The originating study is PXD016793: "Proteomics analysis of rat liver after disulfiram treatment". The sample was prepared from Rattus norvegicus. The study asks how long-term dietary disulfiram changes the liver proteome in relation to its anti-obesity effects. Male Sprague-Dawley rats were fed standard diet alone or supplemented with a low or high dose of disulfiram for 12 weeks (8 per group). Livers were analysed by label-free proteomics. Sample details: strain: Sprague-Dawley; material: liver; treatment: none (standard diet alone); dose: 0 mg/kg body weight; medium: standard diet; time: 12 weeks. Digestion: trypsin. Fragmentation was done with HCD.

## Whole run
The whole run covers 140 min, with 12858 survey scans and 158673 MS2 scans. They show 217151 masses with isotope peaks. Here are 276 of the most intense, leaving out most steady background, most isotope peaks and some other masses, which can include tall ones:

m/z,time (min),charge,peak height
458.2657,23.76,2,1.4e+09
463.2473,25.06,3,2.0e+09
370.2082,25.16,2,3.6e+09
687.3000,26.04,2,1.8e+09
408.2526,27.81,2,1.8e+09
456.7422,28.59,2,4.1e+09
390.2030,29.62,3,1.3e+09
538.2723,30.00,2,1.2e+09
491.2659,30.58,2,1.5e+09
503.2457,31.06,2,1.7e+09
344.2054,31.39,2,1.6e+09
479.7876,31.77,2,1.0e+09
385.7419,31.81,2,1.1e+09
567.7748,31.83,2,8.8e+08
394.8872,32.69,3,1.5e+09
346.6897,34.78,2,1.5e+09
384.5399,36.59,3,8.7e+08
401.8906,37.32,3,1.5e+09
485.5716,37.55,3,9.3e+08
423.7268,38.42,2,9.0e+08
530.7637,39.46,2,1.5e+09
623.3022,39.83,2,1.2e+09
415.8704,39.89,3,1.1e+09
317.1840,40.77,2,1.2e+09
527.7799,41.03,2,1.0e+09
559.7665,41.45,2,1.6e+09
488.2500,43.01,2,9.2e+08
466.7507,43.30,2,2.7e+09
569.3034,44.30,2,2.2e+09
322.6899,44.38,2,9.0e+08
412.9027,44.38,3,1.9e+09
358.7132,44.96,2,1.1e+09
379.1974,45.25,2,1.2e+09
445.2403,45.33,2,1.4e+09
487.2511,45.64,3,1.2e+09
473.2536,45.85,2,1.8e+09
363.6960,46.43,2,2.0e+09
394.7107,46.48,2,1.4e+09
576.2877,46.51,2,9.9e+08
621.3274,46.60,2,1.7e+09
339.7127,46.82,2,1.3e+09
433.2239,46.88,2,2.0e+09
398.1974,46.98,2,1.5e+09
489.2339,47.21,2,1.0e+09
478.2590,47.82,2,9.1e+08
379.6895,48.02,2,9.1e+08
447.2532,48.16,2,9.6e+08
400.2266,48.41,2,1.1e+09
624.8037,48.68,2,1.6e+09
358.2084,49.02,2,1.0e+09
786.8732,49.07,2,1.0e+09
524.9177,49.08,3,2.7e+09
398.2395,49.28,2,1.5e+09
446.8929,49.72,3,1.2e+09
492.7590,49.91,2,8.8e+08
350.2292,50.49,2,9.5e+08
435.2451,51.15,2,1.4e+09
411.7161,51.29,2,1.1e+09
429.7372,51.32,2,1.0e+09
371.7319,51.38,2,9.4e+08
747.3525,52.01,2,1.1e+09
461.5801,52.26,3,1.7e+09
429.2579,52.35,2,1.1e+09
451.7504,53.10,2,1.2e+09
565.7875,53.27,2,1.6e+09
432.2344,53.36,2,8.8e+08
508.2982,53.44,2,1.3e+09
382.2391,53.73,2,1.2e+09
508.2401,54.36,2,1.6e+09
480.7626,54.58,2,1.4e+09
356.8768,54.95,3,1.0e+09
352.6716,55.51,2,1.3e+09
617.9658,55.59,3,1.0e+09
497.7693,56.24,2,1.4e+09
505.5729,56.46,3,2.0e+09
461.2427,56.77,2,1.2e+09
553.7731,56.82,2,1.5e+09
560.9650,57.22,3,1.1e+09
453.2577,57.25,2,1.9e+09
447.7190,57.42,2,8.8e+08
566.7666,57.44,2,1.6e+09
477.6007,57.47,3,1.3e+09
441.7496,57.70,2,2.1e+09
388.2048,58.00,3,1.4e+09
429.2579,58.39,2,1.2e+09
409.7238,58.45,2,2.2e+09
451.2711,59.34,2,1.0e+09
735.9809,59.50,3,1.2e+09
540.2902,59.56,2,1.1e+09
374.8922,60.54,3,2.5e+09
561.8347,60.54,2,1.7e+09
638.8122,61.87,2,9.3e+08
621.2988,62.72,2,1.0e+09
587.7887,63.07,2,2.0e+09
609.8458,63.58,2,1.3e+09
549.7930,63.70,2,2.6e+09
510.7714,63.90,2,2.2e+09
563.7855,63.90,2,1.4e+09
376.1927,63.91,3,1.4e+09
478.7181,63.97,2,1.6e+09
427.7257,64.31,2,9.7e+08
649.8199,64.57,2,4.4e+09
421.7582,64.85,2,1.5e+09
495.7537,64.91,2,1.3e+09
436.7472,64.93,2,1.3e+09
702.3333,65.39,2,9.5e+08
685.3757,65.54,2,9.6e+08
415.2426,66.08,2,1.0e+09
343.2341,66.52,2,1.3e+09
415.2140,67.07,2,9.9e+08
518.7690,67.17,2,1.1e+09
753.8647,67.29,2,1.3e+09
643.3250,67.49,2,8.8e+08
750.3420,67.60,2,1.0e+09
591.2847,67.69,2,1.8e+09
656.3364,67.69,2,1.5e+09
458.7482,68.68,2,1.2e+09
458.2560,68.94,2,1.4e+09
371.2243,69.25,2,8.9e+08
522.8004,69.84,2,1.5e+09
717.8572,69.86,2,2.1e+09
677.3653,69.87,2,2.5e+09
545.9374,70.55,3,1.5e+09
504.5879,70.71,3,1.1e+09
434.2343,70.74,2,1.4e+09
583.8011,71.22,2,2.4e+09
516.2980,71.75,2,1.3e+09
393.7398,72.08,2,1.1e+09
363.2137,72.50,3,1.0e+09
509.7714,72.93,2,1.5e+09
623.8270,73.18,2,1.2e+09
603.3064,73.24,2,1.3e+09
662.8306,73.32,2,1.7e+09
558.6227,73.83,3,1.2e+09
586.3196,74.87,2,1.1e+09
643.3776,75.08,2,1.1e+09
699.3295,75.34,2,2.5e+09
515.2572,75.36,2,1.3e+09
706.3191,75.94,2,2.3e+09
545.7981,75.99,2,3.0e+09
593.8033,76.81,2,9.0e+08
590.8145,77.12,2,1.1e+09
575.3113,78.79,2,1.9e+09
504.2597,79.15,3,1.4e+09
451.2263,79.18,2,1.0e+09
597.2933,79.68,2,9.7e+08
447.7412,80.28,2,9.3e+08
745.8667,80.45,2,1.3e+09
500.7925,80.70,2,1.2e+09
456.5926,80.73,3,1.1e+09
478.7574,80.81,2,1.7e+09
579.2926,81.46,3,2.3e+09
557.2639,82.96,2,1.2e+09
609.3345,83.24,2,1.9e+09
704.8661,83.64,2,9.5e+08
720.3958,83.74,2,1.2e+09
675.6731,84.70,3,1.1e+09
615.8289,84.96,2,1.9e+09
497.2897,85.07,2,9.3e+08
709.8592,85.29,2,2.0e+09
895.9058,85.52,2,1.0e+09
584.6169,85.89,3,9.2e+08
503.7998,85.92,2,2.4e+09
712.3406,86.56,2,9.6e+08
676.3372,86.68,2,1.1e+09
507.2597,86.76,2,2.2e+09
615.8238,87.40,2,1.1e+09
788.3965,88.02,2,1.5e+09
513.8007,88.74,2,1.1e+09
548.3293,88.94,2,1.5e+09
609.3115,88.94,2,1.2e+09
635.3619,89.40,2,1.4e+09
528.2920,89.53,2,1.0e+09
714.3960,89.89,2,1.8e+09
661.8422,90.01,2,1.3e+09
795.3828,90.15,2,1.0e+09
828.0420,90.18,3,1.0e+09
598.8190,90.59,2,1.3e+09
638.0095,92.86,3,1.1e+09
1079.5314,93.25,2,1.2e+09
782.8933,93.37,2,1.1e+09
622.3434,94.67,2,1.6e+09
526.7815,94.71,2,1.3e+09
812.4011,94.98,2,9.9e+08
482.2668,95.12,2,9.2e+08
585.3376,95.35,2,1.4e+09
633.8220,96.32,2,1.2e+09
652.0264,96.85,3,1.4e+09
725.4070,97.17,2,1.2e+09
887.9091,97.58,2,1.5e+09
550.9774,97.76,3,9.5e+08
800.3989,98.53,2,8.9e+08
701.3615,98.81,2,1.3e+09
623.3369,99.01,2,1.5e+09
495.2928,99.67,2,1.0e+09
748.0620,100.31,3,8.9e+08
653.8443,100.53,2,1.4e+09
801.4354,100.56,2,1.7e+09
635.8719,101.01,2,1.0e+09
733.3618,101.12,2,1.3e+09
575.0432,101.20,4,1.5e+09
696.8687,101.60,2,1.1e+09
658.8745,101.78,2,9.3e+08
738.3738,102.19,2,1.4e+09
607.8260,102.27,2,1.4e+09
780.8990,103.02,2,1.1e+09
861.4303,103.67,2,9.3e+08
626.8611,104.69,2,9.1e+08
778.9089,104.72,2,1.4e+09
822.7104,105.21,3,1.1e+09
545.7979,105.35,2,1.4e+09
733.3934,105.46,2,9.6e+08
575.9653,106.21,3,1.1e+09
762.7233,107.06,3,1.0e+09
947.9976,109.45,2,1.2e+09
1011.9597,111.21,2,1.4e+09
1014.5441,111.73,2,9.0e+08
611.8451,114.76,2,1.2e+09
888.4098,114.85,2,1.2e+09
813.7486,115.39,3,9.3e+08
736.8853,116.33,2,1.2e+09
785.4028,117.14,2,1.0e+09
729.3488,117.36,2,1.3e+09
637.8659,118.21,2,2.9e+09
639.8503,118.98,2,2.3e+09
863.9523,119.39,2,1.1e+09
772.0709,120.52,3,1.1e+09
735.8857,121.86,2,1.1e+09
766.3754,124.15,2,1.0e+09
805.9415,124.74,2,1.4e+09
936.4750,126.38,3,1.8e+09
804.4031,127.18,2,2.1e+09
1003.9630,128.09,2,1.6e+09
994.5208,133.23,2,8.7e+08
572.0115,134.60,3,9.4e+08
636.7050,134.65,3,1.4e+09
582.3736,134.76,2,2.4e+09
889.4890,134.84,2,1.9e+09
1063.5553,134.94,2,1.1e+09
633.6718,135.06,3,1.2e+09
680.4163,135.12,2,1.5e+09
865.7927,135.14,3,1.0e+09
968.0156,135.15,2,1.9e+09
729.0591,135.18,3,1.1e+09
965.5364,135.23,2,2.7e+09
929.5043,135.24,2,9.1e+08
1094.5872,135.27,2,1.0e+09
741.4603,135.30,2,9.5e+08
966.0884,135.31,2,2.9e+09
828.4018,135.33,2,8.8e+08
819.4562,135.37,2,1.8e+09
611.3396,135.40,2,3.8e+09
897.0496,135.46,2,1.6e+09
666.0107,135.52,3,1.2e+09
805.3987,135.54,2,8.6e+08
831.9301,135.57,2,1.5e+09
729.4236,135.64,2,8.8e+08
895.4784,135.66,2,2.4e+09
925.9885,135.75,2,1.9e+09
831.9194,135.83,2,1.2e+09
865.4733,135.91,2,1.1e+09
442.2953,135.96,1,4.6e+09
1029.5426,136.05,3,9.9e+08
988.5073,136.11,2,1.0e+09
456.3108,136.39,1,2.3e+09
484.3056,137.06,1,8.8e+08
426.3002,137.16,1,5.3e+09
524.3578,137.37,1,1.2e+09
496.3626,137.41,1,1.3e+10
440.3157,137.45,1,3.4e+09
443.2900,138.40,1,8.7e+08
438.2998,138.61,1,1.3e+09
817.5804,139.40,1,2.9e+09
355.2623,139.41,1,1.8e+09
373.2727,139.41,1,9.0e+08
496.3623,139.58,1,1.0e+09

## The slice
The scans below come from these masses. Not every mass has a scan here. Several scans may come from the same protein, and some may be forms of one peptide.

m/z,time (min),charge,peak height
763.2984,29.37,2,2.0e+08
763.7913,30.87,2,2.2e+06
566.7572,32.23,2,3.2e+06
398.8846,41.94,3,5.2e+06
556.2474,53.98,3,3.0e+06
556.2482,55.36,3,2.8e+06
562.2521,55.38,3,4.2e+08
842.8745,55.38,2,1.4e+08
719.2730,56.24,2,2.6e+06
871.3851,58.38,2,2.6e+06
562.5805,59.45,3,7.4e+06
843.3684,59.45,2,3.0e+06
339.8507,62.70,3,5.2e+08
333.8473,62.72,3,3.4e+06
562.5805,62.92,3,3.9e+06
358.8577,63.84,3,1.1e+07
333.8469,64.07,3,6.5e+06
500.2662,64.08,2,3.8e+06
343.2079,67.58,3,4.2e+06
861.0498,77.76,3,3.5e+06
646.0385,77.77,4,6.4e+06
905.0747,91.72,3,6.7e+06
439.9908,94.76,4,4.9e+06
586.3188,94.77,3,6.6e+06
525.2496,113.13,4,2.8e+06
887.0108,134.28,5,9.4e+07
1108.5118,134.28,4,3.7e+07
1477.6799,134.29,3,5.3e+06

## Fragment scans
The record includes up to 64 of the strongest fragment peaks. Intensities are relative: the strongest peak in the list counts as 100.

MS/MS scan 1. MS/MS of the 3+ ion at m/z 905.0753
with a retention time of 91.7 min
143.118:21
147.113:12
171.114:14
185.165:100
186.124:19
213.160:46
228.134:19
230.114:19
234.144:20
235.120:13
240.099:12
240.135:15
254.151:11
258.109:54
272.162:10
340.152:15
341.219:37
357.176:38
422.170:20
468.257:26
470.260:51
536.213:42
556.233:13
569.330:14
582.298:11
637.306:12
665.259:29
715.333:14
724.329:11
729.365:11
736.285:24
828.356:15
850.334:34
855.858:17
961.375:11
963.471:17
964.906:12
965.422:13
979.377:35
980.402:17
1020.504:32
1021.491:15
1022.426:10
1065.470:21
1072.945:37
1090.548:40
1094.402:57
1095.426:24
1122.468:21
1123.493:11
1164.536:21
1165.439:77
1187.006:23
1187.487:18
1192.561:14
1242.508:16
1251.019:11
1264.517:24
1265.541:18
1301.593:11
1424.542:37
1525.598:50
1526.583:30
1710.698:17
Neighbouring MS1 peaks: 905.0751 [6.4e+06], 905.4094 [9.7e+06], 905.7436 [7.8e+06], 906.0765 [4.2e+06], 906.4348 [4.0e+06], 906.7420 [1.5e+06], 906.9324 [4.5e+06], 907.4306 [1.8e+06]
Fragment annotation: 147.113 -> y1+; 422.170 -> y3+; 536.213 -> y4+; 665.259 -> y5+; 736.285 -> y6+; 850.334 -> y7+; 979.377 -> y8+; 1094.402 -> y9+; 1165.439 -> y10+; 1264.517 -> y11+; 1424.542 -> y12+; 1525.598 -> y13+; 1710.698 -> y14+; 855.858 -> y14++; 964.906 -> y16++; 1022.426 -> y17++; 1072.945 -> y18++; 1122.468 -> y19++; 1187.006 -> y20++; 1251.019 -> y21++; 213.160 -> b2+; 341.219 -> b3+; 470.260 -> b4+; 569.330 -> b5+; 961.375 -> y8-H2O+; 1242.508 -> y21-NH3++; 185.165 -> a2+; 143.118 -> int. VA-CO; 171.114 -> int. VA; 228.134 -> int. VQ; 230.114 -> int. QE-CO; 240.099 -> int. QE-H2O; 258.109 -> int. QE; 357.176 -> int. VQE
Assignment: LVQEVTDFAK[Carbamidomethyl]TC[Carbamidomethyl]VADENAENC[Carbamidomethyl]DK
Estimated confidence: probable
Other candidates: none close
From: Albumin (Alb, P02770)

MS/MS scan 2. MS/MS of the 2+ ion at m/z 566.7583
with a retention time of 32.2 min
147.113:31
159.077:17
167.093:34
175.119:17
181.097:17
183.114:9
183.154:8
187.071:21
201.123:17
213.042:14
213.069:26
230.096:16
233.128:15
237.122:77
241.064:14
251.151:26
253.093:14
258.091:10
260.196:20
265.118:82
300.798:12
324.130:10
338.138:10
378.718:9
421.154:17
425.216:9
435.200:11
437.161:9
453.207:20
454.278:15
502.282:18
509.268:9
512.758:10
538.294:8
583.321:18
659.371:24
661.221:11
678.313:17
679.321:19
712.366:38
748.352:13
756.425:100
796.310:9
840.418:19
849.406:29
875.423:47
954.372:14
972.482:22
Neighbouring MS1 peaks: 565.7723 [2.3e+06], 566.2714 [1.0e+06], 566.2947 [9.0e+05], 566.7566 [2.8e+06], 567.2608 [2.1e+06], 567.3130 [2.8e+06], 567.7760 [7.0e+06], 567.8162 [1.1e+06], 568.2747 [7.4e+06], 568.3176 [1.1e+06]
Fragment annotation: 147.113 -> y1+; 260.196 -> y2+; 454.278 -> y3+; 583.321 -> y4+; 712.366 -> y5+; 875.423 -> y6+; 972.482 -> y7+; 258.091 -> b2+; 421.154 -> b3+; 437.161 -> b6++; 661.221 -> b5-H2O+; 230.096 -> a2+
Assignment: C[Carbamidomethyl]PYEEH[Carbamidomethyl]IK
Estimated confidence: favoured
Other candidates: none close
From: Albumin (Alb, P02770), if the peptide is right

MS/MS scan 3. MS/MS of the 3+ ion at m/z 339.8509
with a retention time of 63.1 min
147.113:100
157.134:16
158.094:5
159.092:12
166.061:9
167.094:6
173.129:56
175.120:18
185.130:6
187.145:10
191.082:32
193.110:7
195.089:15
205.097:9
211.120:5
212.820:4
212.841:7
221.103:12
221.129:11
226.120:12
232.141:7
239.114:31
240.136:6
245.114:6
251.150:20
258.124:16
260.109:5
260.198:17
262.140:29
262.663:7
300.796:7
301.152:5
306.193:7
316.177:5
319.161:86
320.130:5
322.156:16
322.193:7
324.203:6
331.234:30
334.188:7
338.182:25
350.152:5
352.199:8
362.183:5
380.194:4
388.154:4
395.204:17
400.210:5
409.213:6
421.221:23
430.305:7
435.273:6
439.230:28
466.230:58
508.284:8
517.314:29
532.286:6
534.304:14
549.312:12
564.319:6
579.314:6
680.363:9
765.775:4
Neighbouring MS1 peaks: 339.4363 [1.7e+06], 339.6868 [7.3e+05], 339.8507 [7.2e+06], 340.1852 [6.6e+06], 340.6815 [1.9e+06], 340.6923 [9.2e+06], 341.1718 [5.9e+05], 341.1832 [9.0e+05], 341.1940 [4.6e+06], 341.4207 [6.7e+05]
Fragment annotation: 147.113 -> y1+; 262.140 -> y2+; 319.161 -> y3+; 466.230 -> y4+; 579.314 -> y5+; 680.363 -> y6+; 409.213 -> y7++; 338.182 -> b3+; 439.230 -> b4+; 245.114 -> y2-NH3+; 301.152 -> y3-H2O+; 400.210 -> y7-H2O++; 421.221 -> b4-H2O+; 534.304 -> b5-H2O+; 173.129 -> a2+; 205.097 -> int. FG; 211.120 -> int. HT-CO; 221.103 -> int. HT-H2O; 239.114 -> int. HT; 251.150 -> int. IH; 334.188 -> int. IHT-H2O; 352.199 -> int. IHT
Assignment: SIHTLFGDK
Estimated confidence: favoured
Other candidates: SLHTLFGDK [outside chance]
From: Albumin (Alb, P02770)

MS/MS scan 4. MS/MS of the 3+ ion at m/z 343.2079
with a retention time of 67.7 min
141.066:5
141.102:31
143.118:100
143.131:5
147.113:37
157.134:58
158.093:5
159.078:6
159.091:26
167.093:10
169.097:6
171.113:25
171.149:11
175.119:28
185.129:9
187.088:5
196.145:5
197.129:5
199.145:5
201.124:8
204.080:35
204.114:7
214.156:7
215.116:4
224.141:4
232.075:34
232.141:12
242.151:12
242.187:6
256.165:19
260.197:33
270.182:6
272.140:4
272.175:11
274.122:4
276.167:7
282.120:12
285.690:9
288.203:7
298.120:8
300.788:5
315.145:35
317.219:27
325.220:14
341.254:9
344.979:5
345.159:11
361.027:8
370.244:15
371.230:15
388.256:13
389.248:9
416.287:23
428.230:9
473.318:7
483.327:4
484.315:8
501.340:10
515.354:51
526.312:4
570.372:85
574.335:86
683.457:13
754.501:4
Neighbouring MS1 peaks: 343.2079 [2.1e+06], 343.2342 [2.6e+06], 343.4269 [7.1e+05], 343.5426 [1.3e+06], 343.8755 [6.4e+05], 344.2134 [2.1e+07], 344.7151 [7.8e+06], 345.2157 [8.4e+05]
Fragment annotation: 175.119 -> y1+; 288.203 -> y2+; 473.318 -> y3+; 570.372 -> y4+; 285.690 -> y4++; 683.457 -> y5+; 754.501 -> y6+; 274.122 -> b2+; 345.159 -> b3+; 158.093 -> y1-NH3+
Assignment: LC[Carbamidomethyl]AIPK[Carbamidomethyl]LR
Estimated confidence: probable
Other candidates: none close
From: Albumin (Alb, P02770)

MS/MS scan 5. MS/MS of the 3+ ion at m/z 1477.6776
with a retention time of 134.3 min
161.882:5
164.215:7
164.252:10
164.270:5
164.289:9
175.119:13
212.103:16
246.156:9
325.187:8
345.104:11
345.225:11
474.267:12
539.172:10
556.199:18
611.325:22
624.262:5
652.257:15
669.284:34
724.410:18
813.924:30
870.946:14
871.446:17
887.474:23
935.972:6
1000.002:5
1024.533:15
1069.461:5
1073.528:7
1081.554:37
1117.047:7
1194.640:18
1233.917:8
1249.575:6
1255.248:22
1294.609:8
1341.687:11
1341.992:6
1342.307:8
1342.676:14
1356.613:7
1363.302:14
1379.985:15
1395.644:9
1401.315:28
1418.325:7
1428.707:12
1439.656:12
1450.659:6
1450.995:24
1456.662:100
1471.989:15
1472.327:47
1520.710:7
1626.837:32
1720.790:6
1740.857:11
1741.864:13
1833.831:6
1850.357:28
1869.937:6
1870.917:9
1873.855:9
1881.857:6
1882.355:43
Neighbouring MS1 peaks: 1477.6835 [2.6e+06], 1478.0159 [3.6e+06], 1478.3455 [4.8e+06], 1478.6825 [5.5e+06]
Fragment annotation: 175.119 -> y1+; 246.156 -> y2+; 345.225 -> y3+; 474.267 -> y4+; 611.325 -> y5+; 724.410 -> y6+; 887.474 -> y7+; 1024.533 -> y8+; 1081.554 -> y9+; 1194.640 -> y10+; 1626.837 -> y14+; 813.924 -> y14++; 870.946 -> y15++; 1869.937 -> y16+; 345.104 -> b3+; 556.199 -> b5+; 669.284 -> b6+; 1294.609 -> b11+; 1520.710 -> b13+; 1720.790 -> b15+; 539.172 -> b5-NH3+; 652.257 -> b6-NH3+; 212.103 -> int. NP; 325.187 -> int. PNL; 871.446 -> y15++ iso1
Assignment: DDNPNLPPFQRPEAEAM[Oxidation]C[Carbamidomethyl]TSFQENPTSFLGHYLHEVAR
Estimated confidence: secure
Other candidates: none close
From: Albumin (Alb, P02770)

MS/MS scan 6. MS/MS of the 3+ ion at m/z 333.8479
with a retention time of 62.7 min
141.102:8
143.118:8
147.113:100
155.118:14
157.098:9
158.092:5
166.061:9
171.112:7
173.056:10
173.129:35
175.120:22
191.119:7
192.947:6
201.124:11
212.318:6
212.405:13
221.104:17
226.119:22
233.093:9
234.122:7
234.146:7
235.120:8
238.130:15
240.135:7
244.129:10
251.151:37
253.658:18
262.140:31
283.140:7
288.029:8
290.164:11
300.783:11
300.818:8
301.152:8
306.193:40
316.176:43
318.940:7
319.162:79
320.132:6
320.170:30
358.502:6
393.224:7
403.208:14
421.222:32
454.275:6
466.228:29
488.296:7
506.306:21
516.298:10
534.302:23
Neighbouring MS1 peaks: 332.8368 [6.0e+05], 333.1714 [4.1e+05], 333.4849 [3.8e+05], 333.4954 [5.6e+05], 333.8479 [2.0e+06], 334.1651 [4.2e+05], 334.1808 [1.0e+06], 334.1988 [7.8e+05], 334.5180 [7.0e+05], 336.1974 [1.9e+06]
Fragment annotation: 147.113 -> y1+; 262.140 -> y2+; 319.162 -> y3+; 466.228 -> y4+; 290.164 -> y5++; 201.124 -> b2+; 421.222 -> b4+; 534.302 -> b5+; 244.129 -> y2-H2O+; 301.152 -> y3-H2O+; 320.170 -> b3-H2O+; 403.208 -> b4-H2O+; 516.298 -> b5-H2O+; 173.129 -> a2+; 393.224 -> a4+; 506.306 -> a5+; 173.056 -> int. GD; 221.104 -> int. HT[Dehydrated]; 251.151 -> int. IH
Assignment: SIHT[Dehydrated]LFGDK
Estimated confidence: uncertain
Other candidates: S[Dehydrated]IHTLFGDK [uncertain]; S[Dehydrated]LHTLFGDK [outside chance]
From: Albumin (Alb, P02770)

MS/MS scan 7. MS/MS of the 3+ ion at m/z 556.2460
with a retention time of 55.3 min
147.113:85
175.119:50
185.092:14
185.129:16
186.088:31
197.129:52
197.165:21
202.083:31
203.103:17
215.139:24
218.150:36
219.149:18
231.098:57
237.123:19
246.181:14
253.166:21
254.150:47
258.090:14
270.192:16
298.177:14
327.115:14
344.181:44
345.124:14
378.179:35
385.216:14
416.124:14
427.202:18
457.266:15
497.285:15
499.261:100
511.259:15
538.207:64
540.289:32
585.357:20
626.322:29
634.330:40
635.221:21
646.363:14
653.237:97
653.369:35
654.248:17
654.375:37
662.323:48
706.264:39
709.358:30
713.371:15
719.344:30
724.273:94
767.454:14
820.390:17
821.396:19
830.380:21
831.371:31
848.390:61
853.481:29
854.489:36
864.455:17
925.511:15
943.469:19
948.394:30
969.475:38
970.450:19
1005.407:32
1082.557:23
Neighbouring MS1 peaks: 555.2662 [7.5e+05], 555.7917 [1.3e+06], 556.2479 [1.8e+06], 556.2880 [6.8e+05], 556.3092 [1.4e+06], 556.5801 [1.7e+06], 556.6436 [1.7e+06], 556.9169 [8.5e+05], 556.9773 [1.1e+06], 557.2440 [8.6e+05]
Fragment annotation: 147.113 -> y1+; 218.150 -> y2+; 378.179 -> y3+; 538.207 -> y4+; 635.221 -> y5+; 706.264 -> y6+; 948.394 -> y8+; 1005.407 -> y9+; 270.192 -> b2+; 385.216 -> b3+; 499.261 -> b4+; 662.323 -> b5+; 719.344 -> b6+; 848.390 -> b7+; 345.124 -> y6-NH3++; 253.166 -> b2-NH3+; 830.380 -> b7-H2O+; 831.371 -> b7-NH3+; 943.469 -> b8-H2O+; 634.330 -> a5+; 820.390 -> a7+
Assignment: LRDNYGELAD[Dehydrated]C[Carbamidomethyl]C[Carbamidomethyl]AK
Estimated confidence: uncertain
Other candidates: LRDNYGE[Dehydrated]LADC[Carbamidomethyl]C[Carbamidomethyl]AK [uncertain]
From: Albumin (Alb, P02770), if the peptide is right

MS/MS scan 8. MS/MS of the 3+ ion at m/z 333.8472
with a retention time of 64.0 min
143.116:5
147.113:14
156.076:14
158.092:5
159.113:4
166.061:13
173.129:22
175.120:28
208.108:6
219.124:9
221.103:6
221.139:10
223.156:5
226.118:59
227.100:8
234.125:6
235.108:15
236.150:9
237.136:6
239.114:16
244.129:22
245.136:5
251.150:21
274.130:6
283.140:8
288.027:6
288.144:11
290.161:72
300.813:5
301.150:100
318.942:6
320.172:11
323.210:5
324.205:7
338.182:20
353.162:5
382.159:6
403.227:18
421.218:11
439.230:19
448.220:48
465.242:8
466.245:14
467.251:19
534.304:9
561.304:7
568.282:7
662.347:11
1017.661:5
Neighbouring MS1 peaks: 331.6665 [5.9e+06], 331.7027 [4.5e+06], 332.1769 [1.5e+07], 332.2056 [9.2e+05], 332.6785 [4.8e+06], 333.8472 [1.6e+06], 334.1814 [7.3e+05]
Fragment annotation: 147.113 -> y1+; 244.129 -> y2+; 301.150 -> y3+; 448.220 -> y4+; 561.304 -> y5+; 662.347 -> y6+; 338.182 -> b3+; 439.230 -> b4+; 226.118 -> y2-H2O+; 227.100 -> y2-NH3+; 283.140 -> y3-H2O+; 320.172 -> b3-H2O+; 421.218 -> b4-H2O+; 534.304 -> b5-H2O+; 173.129 -> a2+; 221.103 -> int. HT-H2O; 223.156 -> int. IH-CO; 239.114 -> int. HT; 251.150 -> int. IH
Assignment: SIHTLFGD[Dehydrated]K
Estimated confidence: favoured
Other candidates: SLHTLFGD[Dehydrated]K [outside chance]
From: Albumin (Alb, P02770)

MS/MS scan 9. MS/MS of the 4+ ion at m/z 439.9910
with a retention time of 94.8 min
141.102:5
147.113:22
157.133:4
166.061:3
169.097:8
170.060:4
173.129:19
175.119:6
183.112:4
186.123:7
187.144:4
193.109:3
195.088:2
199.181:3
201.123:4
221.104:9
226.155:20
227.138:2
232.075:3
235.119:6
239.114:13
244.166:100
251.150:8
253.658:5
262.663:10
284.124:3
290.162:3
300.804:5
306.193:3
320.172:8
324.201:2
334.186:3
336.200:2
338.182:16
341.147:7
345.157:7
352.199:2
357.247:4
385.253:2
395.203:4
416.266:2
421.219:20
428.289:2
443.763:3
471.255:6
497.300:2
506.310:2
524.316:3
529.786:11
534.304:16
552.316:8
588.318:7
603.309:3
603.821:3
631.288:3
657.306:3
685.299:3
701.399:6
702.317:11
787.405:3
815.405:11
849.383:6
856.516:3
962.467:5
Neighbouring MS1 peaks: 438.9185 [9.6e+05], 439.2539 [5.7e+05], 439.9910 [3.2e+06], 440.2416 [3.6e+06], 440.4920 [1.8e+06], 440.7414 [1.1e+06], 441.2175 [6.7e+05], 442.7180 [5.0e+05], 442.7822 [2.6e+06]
Fragment annotation: 147.113 -> y1+; 244.166 -> y2+; 357.247 -> y3+; 428.289 -> y4+; 588.318 -> y5+; 701.399 -> y6+; 443.763 -> y7++; 529.786 -> y9++; 201.123 -> b2+; 338.182 -> b3+; 552.316 -> b5+; 226.155 -> y2-H2O+; 227.138 -> y2-NH3+; 183.112 -> b2-H2O+; 320.172 -> b3-H2O+; 421.219 -> b4-H2O+; 534.304 -> b5-H2O+; 173.129 -> a2+; 524.316 -> a5+; 221.104 -> int. HT-H2O; 232.075 -> int. C[Carbamidomethyl]A; 239.114 -> int. HT; 251.150 -> int. IH; 334.186 -> int. IHT-H2O; 345.157 -> int. LC[Carbamidomethyl]A; 352.199 -> int. IHT; 471.255 -> int. GDK[Carbamidomethyl]L
Assignment: SIHTLFGDK[Carbamidomethyl]LC[Carbamidomethyl]AIPK
Estimated confidence: probable
Other candidates: none close
From: Albumin (Alb, P02770)

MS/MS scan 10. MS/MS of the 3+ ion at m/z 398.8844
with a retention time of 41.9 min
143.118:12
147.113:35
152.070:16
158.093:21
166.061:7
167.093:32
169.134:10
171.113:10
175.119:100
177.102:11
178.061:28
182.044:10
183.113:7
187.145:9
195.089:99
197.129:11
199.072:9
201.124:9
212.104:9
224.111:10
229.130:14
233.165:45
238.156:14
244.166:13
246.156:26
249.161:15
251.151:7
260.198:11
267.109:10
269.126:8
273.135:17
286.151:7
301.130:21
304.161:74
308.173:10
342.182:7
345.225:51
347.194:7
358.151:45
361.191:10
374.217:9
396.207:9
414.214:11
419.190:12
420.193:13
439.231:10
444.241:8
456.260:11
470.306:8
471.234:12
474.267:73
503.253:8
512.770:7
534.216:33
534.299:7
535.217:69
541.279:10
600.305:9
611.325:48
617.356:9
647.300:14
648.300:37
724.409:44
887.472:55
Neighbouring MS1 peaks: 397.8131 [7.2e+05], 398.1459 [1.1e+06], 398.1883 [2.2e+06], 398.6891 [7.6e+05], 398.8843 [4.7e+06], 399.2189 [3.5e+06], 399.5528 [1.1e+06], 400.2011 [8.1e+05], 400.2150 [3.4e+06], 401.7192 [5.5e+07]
Compared with scan 5, the neutral mass is about 3236.38 Da lighter. Shared peaks include scan 5's y1+, y2+, y3+, y4+, y5+, y6+ and y7+.
Fragment annotation: 175.119 -> y1+; 246.156 -> y2+; 345.225 -> y3+; 474.267 -> y4+; 611.325 -> y5+; 724.409 -> y6+; 887.472 -> y7+; 444.241 -> y7++; 512.770 -> y8++; 342.182 -> y8+++; 541.279 -> y9++; 171.113 -> b2+; 308.173 -> b3+; 471.234 -> b4+; 361.191 -> b6++; 158.093 -> y1-NH3+; 229.130 -> y2-NH3+; 456.260 -> y4-H2O+; 143.118 -> a2+; 358.151 -> int. GHY; 414.214 -> int. HYL
Assignment: LGHYLHEVAR
Estimated confidence: secure
Other candidates: none close
From: Albumin (Alb, P02770)

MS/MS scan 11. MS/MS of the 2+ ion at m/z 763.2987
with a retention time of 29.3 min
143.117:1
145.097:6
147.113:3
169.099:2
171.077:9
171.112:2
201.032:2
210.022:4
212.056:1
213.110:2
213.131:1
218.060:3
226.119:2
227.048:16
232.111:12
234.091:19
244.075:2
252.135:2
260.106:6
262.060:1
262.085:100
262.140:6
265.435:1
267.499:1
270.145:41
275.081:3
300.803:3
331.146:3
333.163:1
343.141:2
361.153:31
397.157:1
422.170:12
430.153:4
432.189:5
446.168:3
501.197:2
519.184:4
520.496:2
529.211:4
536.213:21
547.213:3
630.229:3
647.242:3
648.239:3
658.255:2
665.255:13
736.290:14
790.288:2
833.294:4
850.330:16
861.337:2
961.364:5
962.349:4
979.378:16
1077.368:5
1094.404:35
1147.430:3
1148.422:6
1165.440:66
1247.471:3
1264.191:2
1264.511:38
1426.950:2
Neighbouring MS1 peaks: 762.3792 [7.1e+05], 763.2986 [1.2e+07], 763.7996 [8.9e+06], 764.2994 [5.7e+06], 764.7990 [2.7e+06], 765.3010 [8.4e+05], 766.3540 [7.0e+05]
Relative to scan 1, this peptide measures about 1187.62 Da lighter. Recurring here: that scan's y4+, y5+, y6+, y7+, y8+, y9+, y10+ and y11+.
Fragment annotation: 147.113 -> y1+; 262.140 -> y2+; 422.170 -> y3+; 536.213 -> y4+; 665.255 -> y5+; 736.290 -> y6+; 850.330 -> y7+; 979.378 -> y8+; 1094.404 -> y9+; 1165.440 -> y10+; 1264.511 -> y11+; 262.085 -> b2+; 361.153 -> b3+; 432.189 -> b4+; 547.213 -> b5+; 861.337 -> b8+; 519.184 -> y4-NH3+; 647.242 -> y5-H2O+; 961.364 -> y8-H2O+; 962.349 -> y8-NH3+; 1077.368 -> y9-NH3+; 1147.430 -> y10-H2O+; 1148.422 -> y10-NH3+; 1247.471 -> y11-NH3+; 244.075 -> b2-H2O+; 343.141 -> b3-H2O+; 529.211 -> b5-H2O+; 658.255 -> b6-H2O+; 234.091 -> a2+; 143.117 -> int. VA-CO; 171.112 -> int. VA; 232.111 -> int. C[Carbamidomethyl]V-CO; 260.106 -> int. C[Carbamidomethyl]V; 275.081 -> int. NC[Carbamidomethyl]; 430.153 -> int. ADEN; 446.168 -> int. C[Carbamidomethyl]VAD
Assignment: TC[Carbamidomethyl]VADENAENC[Carbamidomethyl]DK
Estimated confidence: secure
Other candidates: none close
From: Albumin (Alb, P02770)

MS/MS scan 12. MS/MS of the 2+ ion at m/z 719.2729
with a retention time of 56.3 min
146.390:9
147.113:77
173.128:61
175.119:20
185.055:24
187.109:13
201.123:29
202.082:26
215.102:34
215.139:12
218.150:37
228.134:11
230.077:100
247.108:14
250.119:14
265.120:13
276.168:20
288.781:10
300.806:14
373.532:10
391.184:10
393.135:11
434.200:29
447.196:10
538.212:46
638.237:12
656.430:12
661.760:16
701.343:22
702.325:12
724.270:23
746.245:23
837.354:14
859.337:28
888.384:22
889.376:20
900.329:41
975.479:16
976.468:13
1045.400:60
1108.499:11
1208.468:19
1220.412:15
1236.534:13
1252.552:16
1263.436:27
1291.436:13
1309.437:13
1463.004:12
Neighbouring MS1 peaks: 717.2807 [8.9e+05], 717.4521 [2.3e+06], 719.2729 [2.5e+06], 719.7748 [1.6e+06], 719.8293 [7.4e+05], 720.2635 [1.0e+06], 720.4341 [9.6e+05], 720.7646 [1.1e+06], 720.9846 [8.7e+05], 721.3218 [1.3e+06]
Fragment annotation: 147.113 -> y1+; 218.150 -> y2+; 538.212 -> y4+; 859.337 -> y7+; 1045.400 -> y9+; 1208.468 -> y10+; 661.760 -> y11++; 230.077 -> b2+; 393.135 -> b3+; 900.329 -> b8+; 1220.412 -> b10+; 1291.436 -> b11+; 201.123 -> y2-NH3+; 202.082 -> a2+; 1263.436 -> a11+
Assignment: DNYGELADC[Carbamidomethyl]C[Carbamidomethyl]AK and a sodium ion in place of a proton (+21.982 Da), position not fixed by the fragments
Estimated confidence: probable
Other candidates: none close
From: Albumin (Alb, P02770)

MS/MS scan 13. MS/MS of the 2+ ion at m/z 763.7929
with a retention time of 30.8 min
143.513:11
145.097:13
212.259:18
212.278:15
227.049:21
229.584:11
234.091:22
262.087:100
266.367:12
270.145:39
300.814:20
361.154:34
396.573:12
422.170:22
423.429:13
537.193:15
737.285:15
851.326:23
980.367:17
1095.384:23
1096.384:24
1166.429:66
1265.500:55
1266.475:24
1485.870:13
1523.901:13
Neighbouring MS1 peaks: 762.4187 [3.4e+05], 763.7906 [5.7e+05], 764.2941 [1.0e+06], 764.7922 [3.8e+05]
Relative to scan 11, this peptide measures about 0.99 Da heavier. Recurring here: that scan's b2+, b3+ and y3+. Moved by the same mass: scan 11's y4+ to 537.193, y6+ to 737.285, y7+ to 851.326, y8+ to 980.367, y9+ to 1095.384.
Fragment annotation: 422.170 -> y3+; 537.193 -> y4+; 737.285 -> y6+; 851.326 -> y7+; 980.367 -> y8+; 1095.384 -> y9+; 1166.429 -> y10+; 1265.500 -> y11+; 262.087 -> b2+; 361.154 -> b3+; 234.091 -> a2+; 1096.384 -> y9+ iso1
Assignment: TC[Carbamidomethyl]VADENAEN[Deamidated]C[Carbamidomethyl]DK
Estimated confidence: secure
Other candidates: none close
From: Albumin (Alb, P02770)

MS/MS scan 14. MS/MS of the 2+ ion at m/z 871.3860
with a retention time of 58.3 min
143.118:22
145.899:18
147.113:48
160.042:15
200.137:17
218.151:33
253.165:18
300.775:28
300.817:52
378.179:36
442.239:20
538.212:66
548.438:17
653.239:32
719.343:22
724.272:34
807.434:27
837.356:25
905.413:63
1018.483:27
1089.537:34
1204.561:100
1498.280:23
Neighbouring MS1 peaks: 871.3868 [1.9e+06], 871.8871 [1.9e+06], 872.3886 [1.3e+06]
Relative to scan 12, the neutral mass is about 304.23 Da heavier. The peaks in common include scan 12's y1+, y2+ and y4+. Shifted by that mass: that scan's b8+ to 1204.561 (b10+ here).
Fragment annotation: 147.113 -> y1+; 218.151 -> y2+; 378.179 -> y3+; 538.212 -> y4+; 653.239 -> y5+; 724.272 -> y6+; 837.356 -> y7+; 442.239 -> b3+; 719.343 -> b5+; 905.413 -> b7+; 1018.483 -> b8+; 1089.537 -> b9+; 1204.561 -> b10+; 200.137 -> y2-H2O+; 143.118 -> a1+
Assignment: [Carbamidomethyl]-LRDNYGELADC[Carbamidomethyl]C[Carbamidomethyl]AK
Estimated confidence: uncertain
Other candidates: LRD[Carbamidomethyl]NYGELADC[Carbamidomethyl]C[Carbamidomethyl]AK [outside chance]
From: Albumin (Alb, P02770), if the peptide is right

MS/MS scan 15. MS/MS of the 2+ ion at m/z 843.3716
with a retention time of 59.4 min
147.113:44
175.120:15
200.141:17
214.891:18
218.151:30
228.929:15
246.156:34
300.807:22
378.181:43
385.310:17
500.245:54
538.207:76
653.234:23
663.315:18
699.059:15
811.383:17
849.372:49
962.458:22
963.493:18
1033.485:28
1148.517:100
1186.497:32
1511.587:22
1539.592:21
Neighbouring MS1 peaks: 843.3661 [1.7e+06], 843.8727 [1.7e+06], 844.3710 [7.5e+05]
Relative to scan 12, this peptide measures about 248.20 Da heavier. Recurring here: that scan's y1+, y2+ and y4+. Shifted by that mass: that scan's b8+ to 1148.517 (b10+ here).
Fragment annotation: 147.113 -> y1+; 218.151 -> y2+; 378.181 -> y3+; 538.207 -> y4+; 653.234 -> y5+; 1186.497 -> y10+; 500.245 -> b4+; 663.315 -> b5+; 849.372 -> b7+; 962.458 -> b8+; 1033.485 -> b9+; 1148.517 -> b10+; 1539.592 -> b13+; 200.141 -> y2-H2O+
Assignment: LRDN[Deamidated]YGELADC[Carbamidomethyl]C[Carbamidomethyl]AK
Estimated confidence: secure
Other candidates: none close
From: Albumin (Alb, P02770)

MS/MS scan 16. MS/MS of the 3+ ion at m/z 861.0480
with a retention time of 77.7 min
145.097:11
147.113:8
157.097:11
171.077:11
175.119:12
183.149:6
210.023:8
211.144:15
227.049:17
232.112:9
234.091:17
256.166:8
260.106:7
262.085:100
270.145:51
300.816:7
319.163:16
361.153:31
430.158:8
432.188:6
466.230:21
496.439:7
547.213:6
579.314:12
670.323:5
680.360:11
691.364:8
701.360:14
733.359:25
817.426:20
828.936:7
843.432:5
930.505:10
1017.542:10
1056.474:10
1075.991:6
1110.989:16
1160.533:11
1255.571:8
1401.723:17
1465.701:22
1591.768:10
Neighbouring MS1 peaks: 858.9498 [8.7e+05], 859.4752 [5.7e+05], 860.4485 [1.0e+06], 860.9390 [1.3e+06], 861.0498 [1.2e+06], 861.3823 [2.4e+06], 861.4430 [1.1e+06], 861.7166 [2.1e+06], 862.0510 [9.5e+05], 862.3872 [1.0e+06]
Relative to scan 11, this peptide measures about 1055.54 Da heavier. Shared peaks include that scan's b2+, b3+, b4+, b5+ and y1+. Moved by the same mass: that scan's y4+ to 1591.768 (y13+ here).
Fragment annotation: 147.113 -> y1+; 319.163 -> y3+; 466.230 -> y4+; 579.314 -> y5+; 680.360 -> y6+; 817.426 -> y7+; 930.505 -> y8+; 1017.542 -> y9+; 1591.768 -> y13+; 1110.989 -> y19++; 1160.533 -> y20++; 262.085 -> b2+; 361.153 -> b3+; 432.188 -> b4+; 547.213 -> b5+; 234.091 -> a2+; 232.112 -> int. C[Carbamidomethyl]V-CO; 260.106 -> int. C[Carbamidomethyl]V; 430.158 -> int. ADEN
Assignment: TC[Carbamidomethyl]VADENAENC[Carbamidomethyl]DK[Carbamidomethyl]SIHTLFGDK
Estimated confidence: uncertain
Other candidates: TC[Carbamidomethyl]VADENAENC[Carbamidomethyl]D[Carbamidomethyl]KSIHTLFGDK [outside chance]
From: Albumin (Alb, P02770), if the peptide is right

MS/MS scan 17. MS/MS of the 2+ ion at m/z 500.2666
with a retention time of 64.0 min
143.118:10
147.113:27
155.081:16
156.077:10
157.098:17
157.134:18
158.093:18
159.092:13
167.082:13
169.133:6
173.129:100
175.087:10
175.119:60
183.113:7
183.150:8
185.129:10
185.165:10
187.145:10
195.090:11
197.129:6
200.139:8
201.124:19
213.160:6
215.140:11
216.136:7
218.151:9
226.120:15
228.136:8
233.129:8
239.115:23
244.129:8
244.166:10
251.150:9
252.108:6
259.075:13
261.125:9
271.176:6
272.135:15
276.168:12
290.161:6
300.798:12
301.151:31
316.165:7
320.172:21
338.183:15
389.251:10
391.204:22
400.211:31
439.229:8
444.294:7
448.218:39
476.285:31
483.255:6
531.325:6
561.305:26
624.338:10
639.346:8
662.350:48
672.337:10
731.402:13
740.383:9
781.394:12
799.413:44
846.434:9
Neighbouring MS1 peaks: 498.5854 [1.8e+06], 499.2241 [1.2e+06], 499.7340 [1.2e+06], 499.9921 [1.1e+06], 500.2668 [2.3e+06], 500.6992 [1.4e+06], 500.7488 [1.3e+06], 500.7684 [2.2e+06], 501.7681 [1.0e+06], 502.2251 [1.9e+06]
Relative to scan 9, this peptide measures about 757.42 Da lighter. Shared peaks include that scan's b2+, b3+ and y1+.
Fragment annotation: 147.113 -> y1+; 244.129 -> y2+; 301.151 -> y3+; 448.218 -> y4+; 561.305 -> y5+; 662.350 -> y6+; 799.413 -> y7+; 400.211 -> y7++; 201.124 -> b2+; 338.183 -> b3+; 439.229 -> b4+; 226.120 -> y2-H2O+; 781.394 -> y7-H2O+; 391.204 -> y7-H2O++; 183.113 -> b2-H2O+; 320.172 -> b3-H2O+; 173.129 -> a2+; 187.145 -> int. TL-CO; 197.129 -> int. TL-H2O; 215.140 -> int. TL; 239.115 -> int. HT; 251.150 -> int. IH
Assignment: SIHTLFGD[Dehydrated]K
Estimated confidence: favoured
Other candidates: SLHTLFGD[Dehydrated]K [outside chance]
From: Albumin (Alb, P02770)

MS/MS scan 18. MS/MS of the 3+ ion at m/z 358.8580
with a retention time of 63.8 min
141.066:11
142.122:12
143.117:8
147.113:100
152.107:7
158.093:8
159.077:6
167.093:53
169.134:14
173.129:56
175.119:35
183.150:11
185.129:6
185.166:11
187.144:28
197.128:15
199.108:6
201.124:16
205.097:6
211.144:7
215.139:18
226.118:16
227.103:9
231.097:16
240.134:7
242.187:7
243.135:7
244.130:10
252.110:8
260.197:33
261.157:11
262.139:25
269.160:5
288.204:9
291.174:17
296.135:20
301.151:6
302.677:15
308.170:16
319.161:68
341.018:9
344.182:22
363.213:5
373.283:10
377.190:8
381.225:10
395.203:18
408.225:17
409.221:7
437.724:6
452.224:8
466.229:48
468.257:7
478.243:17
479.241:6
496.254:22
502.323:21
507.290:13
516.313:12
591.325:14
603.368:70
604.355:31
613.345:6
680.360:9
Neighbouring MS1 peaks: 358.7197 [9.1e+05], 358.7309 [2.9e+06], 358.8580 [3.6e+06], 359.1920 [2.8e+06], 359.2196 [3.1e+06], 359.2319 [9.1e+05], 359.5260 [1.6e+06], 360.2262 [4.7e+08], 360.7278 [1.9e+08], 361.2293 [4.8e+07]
Fragment annotation: 147.113 -> y1+; 262.139 -> y2+; 319.161 -> y3+; 466.229 -> y4+; 680.360 -> y6+; 437.724 -> y7++; 201.124 -> b2+; 395.203 -> b3+; 496.254 -> b4+; 244.130 -> y2-H2O+; 301.151 -> y3-H2O+; 377.190 -> b3-H2O+; 478.243 -> b4-H2O+; 591.325 -> b5-H2O+; 173.129 -> a2+; 468.257 -> a4+; 409.221 -> int. IH[Carbamidomethyl]T
Assignment: SIH[Carbamidomethyl]TLFGDK
Estimated confidence: favoured
Other candidates: SLH[Carbamidomethyl]TLFGDK [outside chance]; [Carbamidomethyl]-SIHTLFGDK [outside chance]
From: Albumin (Alb, P02770)

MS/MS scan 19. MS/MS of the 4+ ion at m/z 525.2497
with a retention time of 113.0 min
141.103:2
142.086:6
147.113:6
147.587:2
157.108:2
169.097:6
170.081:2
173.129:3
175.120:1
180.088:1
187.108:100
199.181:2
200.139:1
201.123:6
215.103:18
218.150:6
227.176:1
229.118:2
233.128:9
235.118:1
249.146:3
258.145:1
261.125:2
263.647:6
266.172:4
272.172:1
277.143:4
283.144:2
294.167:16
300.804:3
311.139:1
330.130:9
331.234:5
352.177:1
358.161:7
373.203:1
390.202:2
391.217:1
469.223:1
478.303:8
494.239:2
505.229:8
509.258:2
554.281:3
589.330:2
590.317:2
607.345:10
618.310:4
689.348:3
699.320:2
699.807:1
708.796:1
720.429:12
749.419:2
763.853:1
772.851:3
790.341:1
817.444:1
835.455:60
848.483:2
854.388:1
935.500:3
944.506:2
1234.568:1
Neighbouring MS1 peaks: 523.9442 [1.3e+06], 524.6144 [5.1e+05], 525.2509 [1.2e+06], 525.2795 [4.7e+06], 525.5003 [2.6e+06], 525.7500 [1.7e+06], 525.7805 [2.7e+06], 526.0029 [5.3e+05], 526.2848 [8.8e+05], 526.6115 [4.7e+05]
Fragment annotation: 147.113 -> y1+; 469.223 -> y7++; 1234.568 -> y10+; 699.320 -> y11++; 772.851 -> y12++; 854.388 -> y13++; 294.167 -> b2+; 147.587 -> b2++; 391.217 -> b3+; 554.281 -> b4+; 763.853 -> y12-H2O++; 277.143 -> b2-NH3+; 373.203 -> b3-H2O+; 187.108 -> b3-H2O++; 266.172 -> a2+
Assignment: RHPYFYAPELLYYAEK plus a calcium ion in place of two protons (+37.947 Da), site not determined
Estimated confidence: outside chance
Other candidates: none close
From: Albumin (Alb, P02770), if the peptide is right

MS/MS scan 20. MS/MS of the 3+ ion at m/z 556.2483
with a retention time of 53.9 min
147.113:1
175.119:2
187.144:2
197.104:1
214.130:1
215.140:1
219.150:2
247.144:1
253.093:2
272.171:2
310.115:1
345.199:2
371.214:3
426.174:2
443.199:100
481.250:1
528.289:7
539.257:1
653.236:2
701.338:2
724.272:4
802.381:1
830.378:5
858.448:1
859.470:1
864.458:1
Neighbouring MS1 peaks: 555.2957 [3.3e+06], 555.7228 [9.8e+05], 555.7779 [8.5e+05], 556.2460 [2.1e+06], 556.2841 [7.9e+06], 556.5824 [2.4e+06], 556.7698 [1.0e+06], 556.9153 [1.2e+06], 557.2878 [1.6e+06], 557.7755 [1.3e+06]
Fragment annotation: 147.113 -> y1+; 653.236 -> y5+; 724.272 -> y6+; 481.250 -> b4+; 701.338 -> b6+; 830.378 -> b7+; 802.381 -> a7+
Assignment: LRD[Dehydrated]NYGELADC[Carbamidomethyl]C[Carbamidomethyl]AK
Estimated confidence: outside chance
Other candidates: none close
From: Albumin (Alb, P02770), if the peptide is right

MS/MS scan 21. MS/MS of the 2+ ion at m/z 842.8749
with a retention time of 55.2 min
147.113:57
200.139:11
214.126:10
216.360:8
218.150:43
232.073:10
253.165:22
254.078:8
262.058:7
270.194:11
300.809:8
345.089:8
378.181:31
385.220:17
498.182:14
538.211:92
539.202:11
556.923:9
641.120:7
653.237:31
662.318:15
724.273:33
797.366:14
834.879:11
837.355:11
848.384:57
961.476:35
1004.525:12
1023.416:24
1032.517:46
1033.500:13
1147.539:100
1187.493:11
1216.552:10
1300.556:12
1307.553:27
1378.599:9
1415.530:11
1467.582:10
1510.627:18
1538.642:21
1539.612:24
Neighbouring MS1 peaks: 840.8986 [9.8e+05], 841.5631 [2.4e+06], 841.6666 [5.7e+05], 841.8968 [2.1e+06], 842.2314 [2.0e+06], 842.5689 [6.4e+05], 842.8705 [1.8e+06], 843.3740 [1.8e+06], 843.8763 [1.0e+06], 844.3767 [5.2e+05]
Against scan 15, this peptide measures about 0.99 Da lighter. The peaks in common include scan 15's y1+, y2+, y3+, y4+ and y5+. Shifted by that mass: that scan's b5+ to 662.318, b7+ to 848.384, b8+ to 961.476, b10+ to 1147.539.
Fragment annotation: 147.113 -> y1+; 218.150 -> y2+; 378.181 -> y3+; 538.211 -> y4+; 653.237 -> y5+; 724.273 -> y6+; 837.355 -> y7+; 1023.416 -> y9+; 1415.530 -> y12+; 270.194 -> b2+; 385.220 -> b3+; 662.318 -> b5+; 848.384 -> b7+; 961.476 -> b8+; 1032.517 -> b9+; 1147.539 -> b10+; 1307.553 -> b11+; 1467.582 -> b12+; 1538.642 -> b13+; 200.139 -> y2-H2O+; 253.165 -> b2-NH3+; 232.073 -> int. C[Carbamidomethyl]A
Assignment: LRDNYGELADC[Carbamidomethyl]C[Carbamidomethyl]AK
Estimated confidence: secure
Other candidates: none close
From: Albumin (Alb, P02770)

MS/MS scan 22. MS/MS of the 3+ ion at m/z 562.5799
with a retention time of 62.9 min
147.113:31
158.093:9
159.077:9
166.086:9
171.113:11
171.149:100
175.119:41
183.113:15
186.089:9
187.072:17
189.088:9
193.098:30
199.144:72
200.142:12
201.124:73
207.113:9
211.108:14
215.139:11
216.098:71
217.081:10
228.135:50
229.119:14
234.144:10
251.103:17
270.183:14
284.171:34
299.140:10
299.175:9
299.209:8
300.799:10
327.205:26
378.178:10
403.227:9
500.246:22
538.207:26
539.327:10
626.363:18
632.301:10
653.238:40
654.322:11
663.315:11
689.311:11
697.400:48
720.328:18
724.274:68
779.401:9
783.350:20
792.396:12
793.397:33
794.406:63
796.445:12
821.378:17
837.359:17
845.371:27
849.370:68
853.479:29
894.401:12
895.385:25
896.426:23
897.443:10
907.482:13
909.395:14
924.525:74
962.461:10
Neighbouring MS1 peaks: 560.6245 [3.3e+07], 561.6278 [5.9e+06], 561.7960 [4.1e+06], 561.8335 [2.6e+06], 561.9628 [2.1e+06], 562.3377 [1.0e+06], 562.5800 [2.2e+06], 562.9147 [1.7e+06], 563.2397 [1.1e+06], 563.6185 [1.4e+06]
The same neutral mass as scan 15, in a different charge state, but 3 min later. Shared peaks include scan 15's b4+, b5+, b7+, b8+, y1+, y3+, y4+ and y5+.
Fragment annotation: 147.113 -> y1+; 378.178 -> y3+; 538.207 -> y4+; 653.238 -> y5+; 724.274 -> y6+; 837.359 -> y7+; 500.246 -> b4+; 663.315 -> b5+; 720.328 -> b6+; 849.370 -> b7+; 962.461 -> b8+; 201.124 -> y2-NH3+; 821.378 -> a7+
Assignment: LRDN[Deamidated]YGELADC[Carbamidomethyl]C[Carbamidomethyl]AK
Estimated confidence: probable
Other candidates: none close
From: Albumin (Alb, P02770)

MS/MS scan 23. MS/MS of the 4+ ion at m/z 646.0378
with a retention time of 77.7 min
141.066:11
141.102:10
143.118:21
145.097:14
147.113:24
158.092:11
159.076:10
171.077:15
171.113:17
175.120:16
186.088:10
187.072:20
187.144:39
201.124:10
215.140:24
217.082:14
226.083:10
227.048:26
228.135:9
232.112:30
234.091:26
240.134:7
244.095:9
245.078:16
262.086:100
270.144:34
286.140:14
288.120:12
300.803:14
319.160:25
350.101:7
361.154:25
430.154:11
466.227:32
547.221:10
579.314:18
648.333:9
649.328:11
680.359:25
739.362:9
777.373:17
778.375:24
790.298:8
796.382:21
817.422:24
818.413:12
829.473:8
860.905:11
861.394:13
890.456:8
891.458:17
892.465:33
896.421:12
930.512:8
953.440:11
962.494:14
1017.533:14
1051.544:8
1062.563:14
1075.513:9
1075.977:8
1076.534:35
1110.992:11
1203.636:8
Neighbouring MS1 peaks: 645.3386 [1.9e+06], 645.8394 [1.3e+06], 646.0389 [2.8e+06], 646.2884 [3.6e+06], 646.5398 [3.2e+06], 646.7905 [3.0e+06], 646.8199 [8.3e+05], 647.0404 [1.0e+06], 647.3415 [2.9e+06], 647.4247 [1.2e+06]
Relative to scan 11, the neutral mass is about 1055.54 Da heavier. The peaks in common include that scan's b2+, b3+, b5+ and y1+.
Fragment annotation: 147.113 -> y1+; 319.160 -> y3+; 466.227 -> y4+; 579.314 -> y5+; 680.359 -> y6+; 817.422 -> y7+; 930.512 -> y8+; 1017.533 -> y9+; 739.362 -> y12++; 796.382 -> y13++; 860.905 -> y14++; 896.421 -> y15++; 953.440 -> y16++; 1110.992 -> y19++; 262.086 -> b2+; 361.154 -> b3+; 547.221 -> b5+; 790.298 -> b7+; 234.091 -> a2+; 286.140 -> int. VAD; 430.154 -> int. ADEN
Assignment: TC[Carbamidomethyl]VADENAENC[Carbamidomethyl]DK[Carbamidomethyl]SIHTLFGDK
Estimated confidence: favoured
Other candidates: TC[Carbamidomethyl]VADENAENC[Carbamidomethyl]D[Carbamidomethyl]KSIHTLFGDK [outside chance]
From: Albumin (Alb, P02770), if the peptide is right

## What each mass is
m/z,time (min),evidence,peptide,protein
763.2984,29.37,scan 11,TC[Carbamidomethyl]VADENAENC[Carbamidomethyl]DK,Alb
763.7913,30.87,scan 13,TC[Carbamidomethyl]VADENAEN[Deamidated]C[Carbamidomethyl]DK,Alb
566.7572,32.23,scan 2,C[Carbamidomethyl]PYEEH[Carbamidomethyl]IK (uncertain),"Alb, if the peptide is right"
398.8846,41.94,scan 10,LGHYLHEVAR,Alb
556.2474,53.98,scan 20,LRD[Dehydrated]NYGELADC[Carbamidomethyl]C[Carbamidomethyl]AK (only a guess),"Alb, if the peptide is right"
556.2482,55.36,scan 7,LRDNYGELAD[Dehydrated]C[Carbamidomethyl]C[Carbamidomethyl]AK (only a guess),"Alb, if the peptide is right"
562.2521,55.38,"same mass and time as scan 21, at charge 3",LRDNYGELADC[Carbamidomethyl]C[Carbamidomethyl]AK,Alb
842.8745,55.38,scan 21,LRDNYGELADC[Carbamidomethyl]C[Carbamidomethyl]AK,Alb
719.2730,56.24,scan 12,DNYGELADC[Carbamidomethyl]C[Carbamidomethyl]AK + a sodium ion in place of a proton (+21.982 Da) (site open),Alb
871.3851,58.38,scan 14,[Carbamidomethyl]-LRDNYGELADC[Carbamidomethyl]C[Carbamidomethyl]AK (uncertain),"Alb, if the peptide is right"
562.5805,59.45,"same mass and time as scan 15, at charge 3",LRDN[Deamidated]YGELADC[Carbamidomethyl]C[Carbamidomethyl]AK,Alb
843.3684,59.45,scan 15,LRDN[Deamidated]YGELADC[Carbamidomethyl]C[Carbamidomethyl]AK,Alb
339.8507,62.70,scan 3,SIHTLFGDK (I or L uncertain),Alb
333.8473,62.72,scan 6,SIHT[Dehydrated]LFGDK (site uncertain),Alb
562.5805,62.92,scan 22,LRDN[Deamidated]YGELADC[Carbamidomethyl]C[Carbamidomethyl]AK,Alb
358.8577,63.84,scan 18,SIH[Carbamidomethyl]TLFGDK (site uncertain),Alb
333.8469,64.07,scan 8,SIHTLFGD[Dehydrated]K (I or L uncertain),Alb
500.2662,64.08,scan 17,SIHTLFGD[Dehydrated]K (I or L uncertain),Alb
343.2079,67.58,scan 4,LC[Carbamidomethyl]AIPK[Carbamidomethyl]LR,Alb
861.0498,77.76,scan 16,TC[Carbamidomethyl]VADENAENC[Carbamidomethyl]DK[Carbamidomethyl]SIHTLFGDK (uncertain),"Alb, if the peptide is right"
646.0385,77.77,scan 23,TC[Carbamidomethyl]VADENAENC[Carbamidomethyl]DK[Carbamidomethyl]SIHTLFGDK (uncertain),"Alb, if the peptide is right"
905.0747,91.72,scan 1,LVQEVTDFAK[Carbamidomethyl]TC[Carbamidomethyl]VADENAENC[Carbamidomethyl]DK,Alb
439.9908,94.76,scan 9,SIHTLFGDK[Carbamidomethyl]LC[Carbamidomethyl]AIPK,Alb
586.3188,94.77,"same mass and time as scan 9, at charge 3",SIHTLFGDK[Carbamidomethyl]LC[Carbamidomethyl]AIPK,Alb
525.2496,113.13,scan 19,RHPYFYAPELLYYAEK with a calcium ion in place of two protons (+37.947 Da) (unlocalised) (only a guess),"Alb, if the peptide is right"
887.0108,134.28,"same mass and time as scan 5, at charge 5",DDNPNLPPFQRPEAEAM[Oxidation]C[Carbamidomethyl]TSFQENPTSFLGHYLHEVAR,Alb
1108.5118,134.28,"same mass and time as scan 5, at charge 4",DDNPNLPPFQRPEAEAM[Oxidation]C[Carbamidomethyl]TSFQENPTSFLGHYLHEVAR,Alb
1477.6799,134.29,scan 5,DDNPNLPPFQRPEAEAM[Oxidation]C[Carbamidomethyl]TSFQENPTSFLGHYLHEVAR,Alb

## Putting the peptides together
- Scans 1, 3, 4, 5, 6, 8, 9, 10, 11, 12, 13, 15, 17, 18, 21 and 22: 9 peptides of Albumin (Alb, P02770). These scans cover residues 66-117 and 131-168 of its 608 residues. Scans 2, 7, 14, 16, 19, 20 and 23 may belong here too.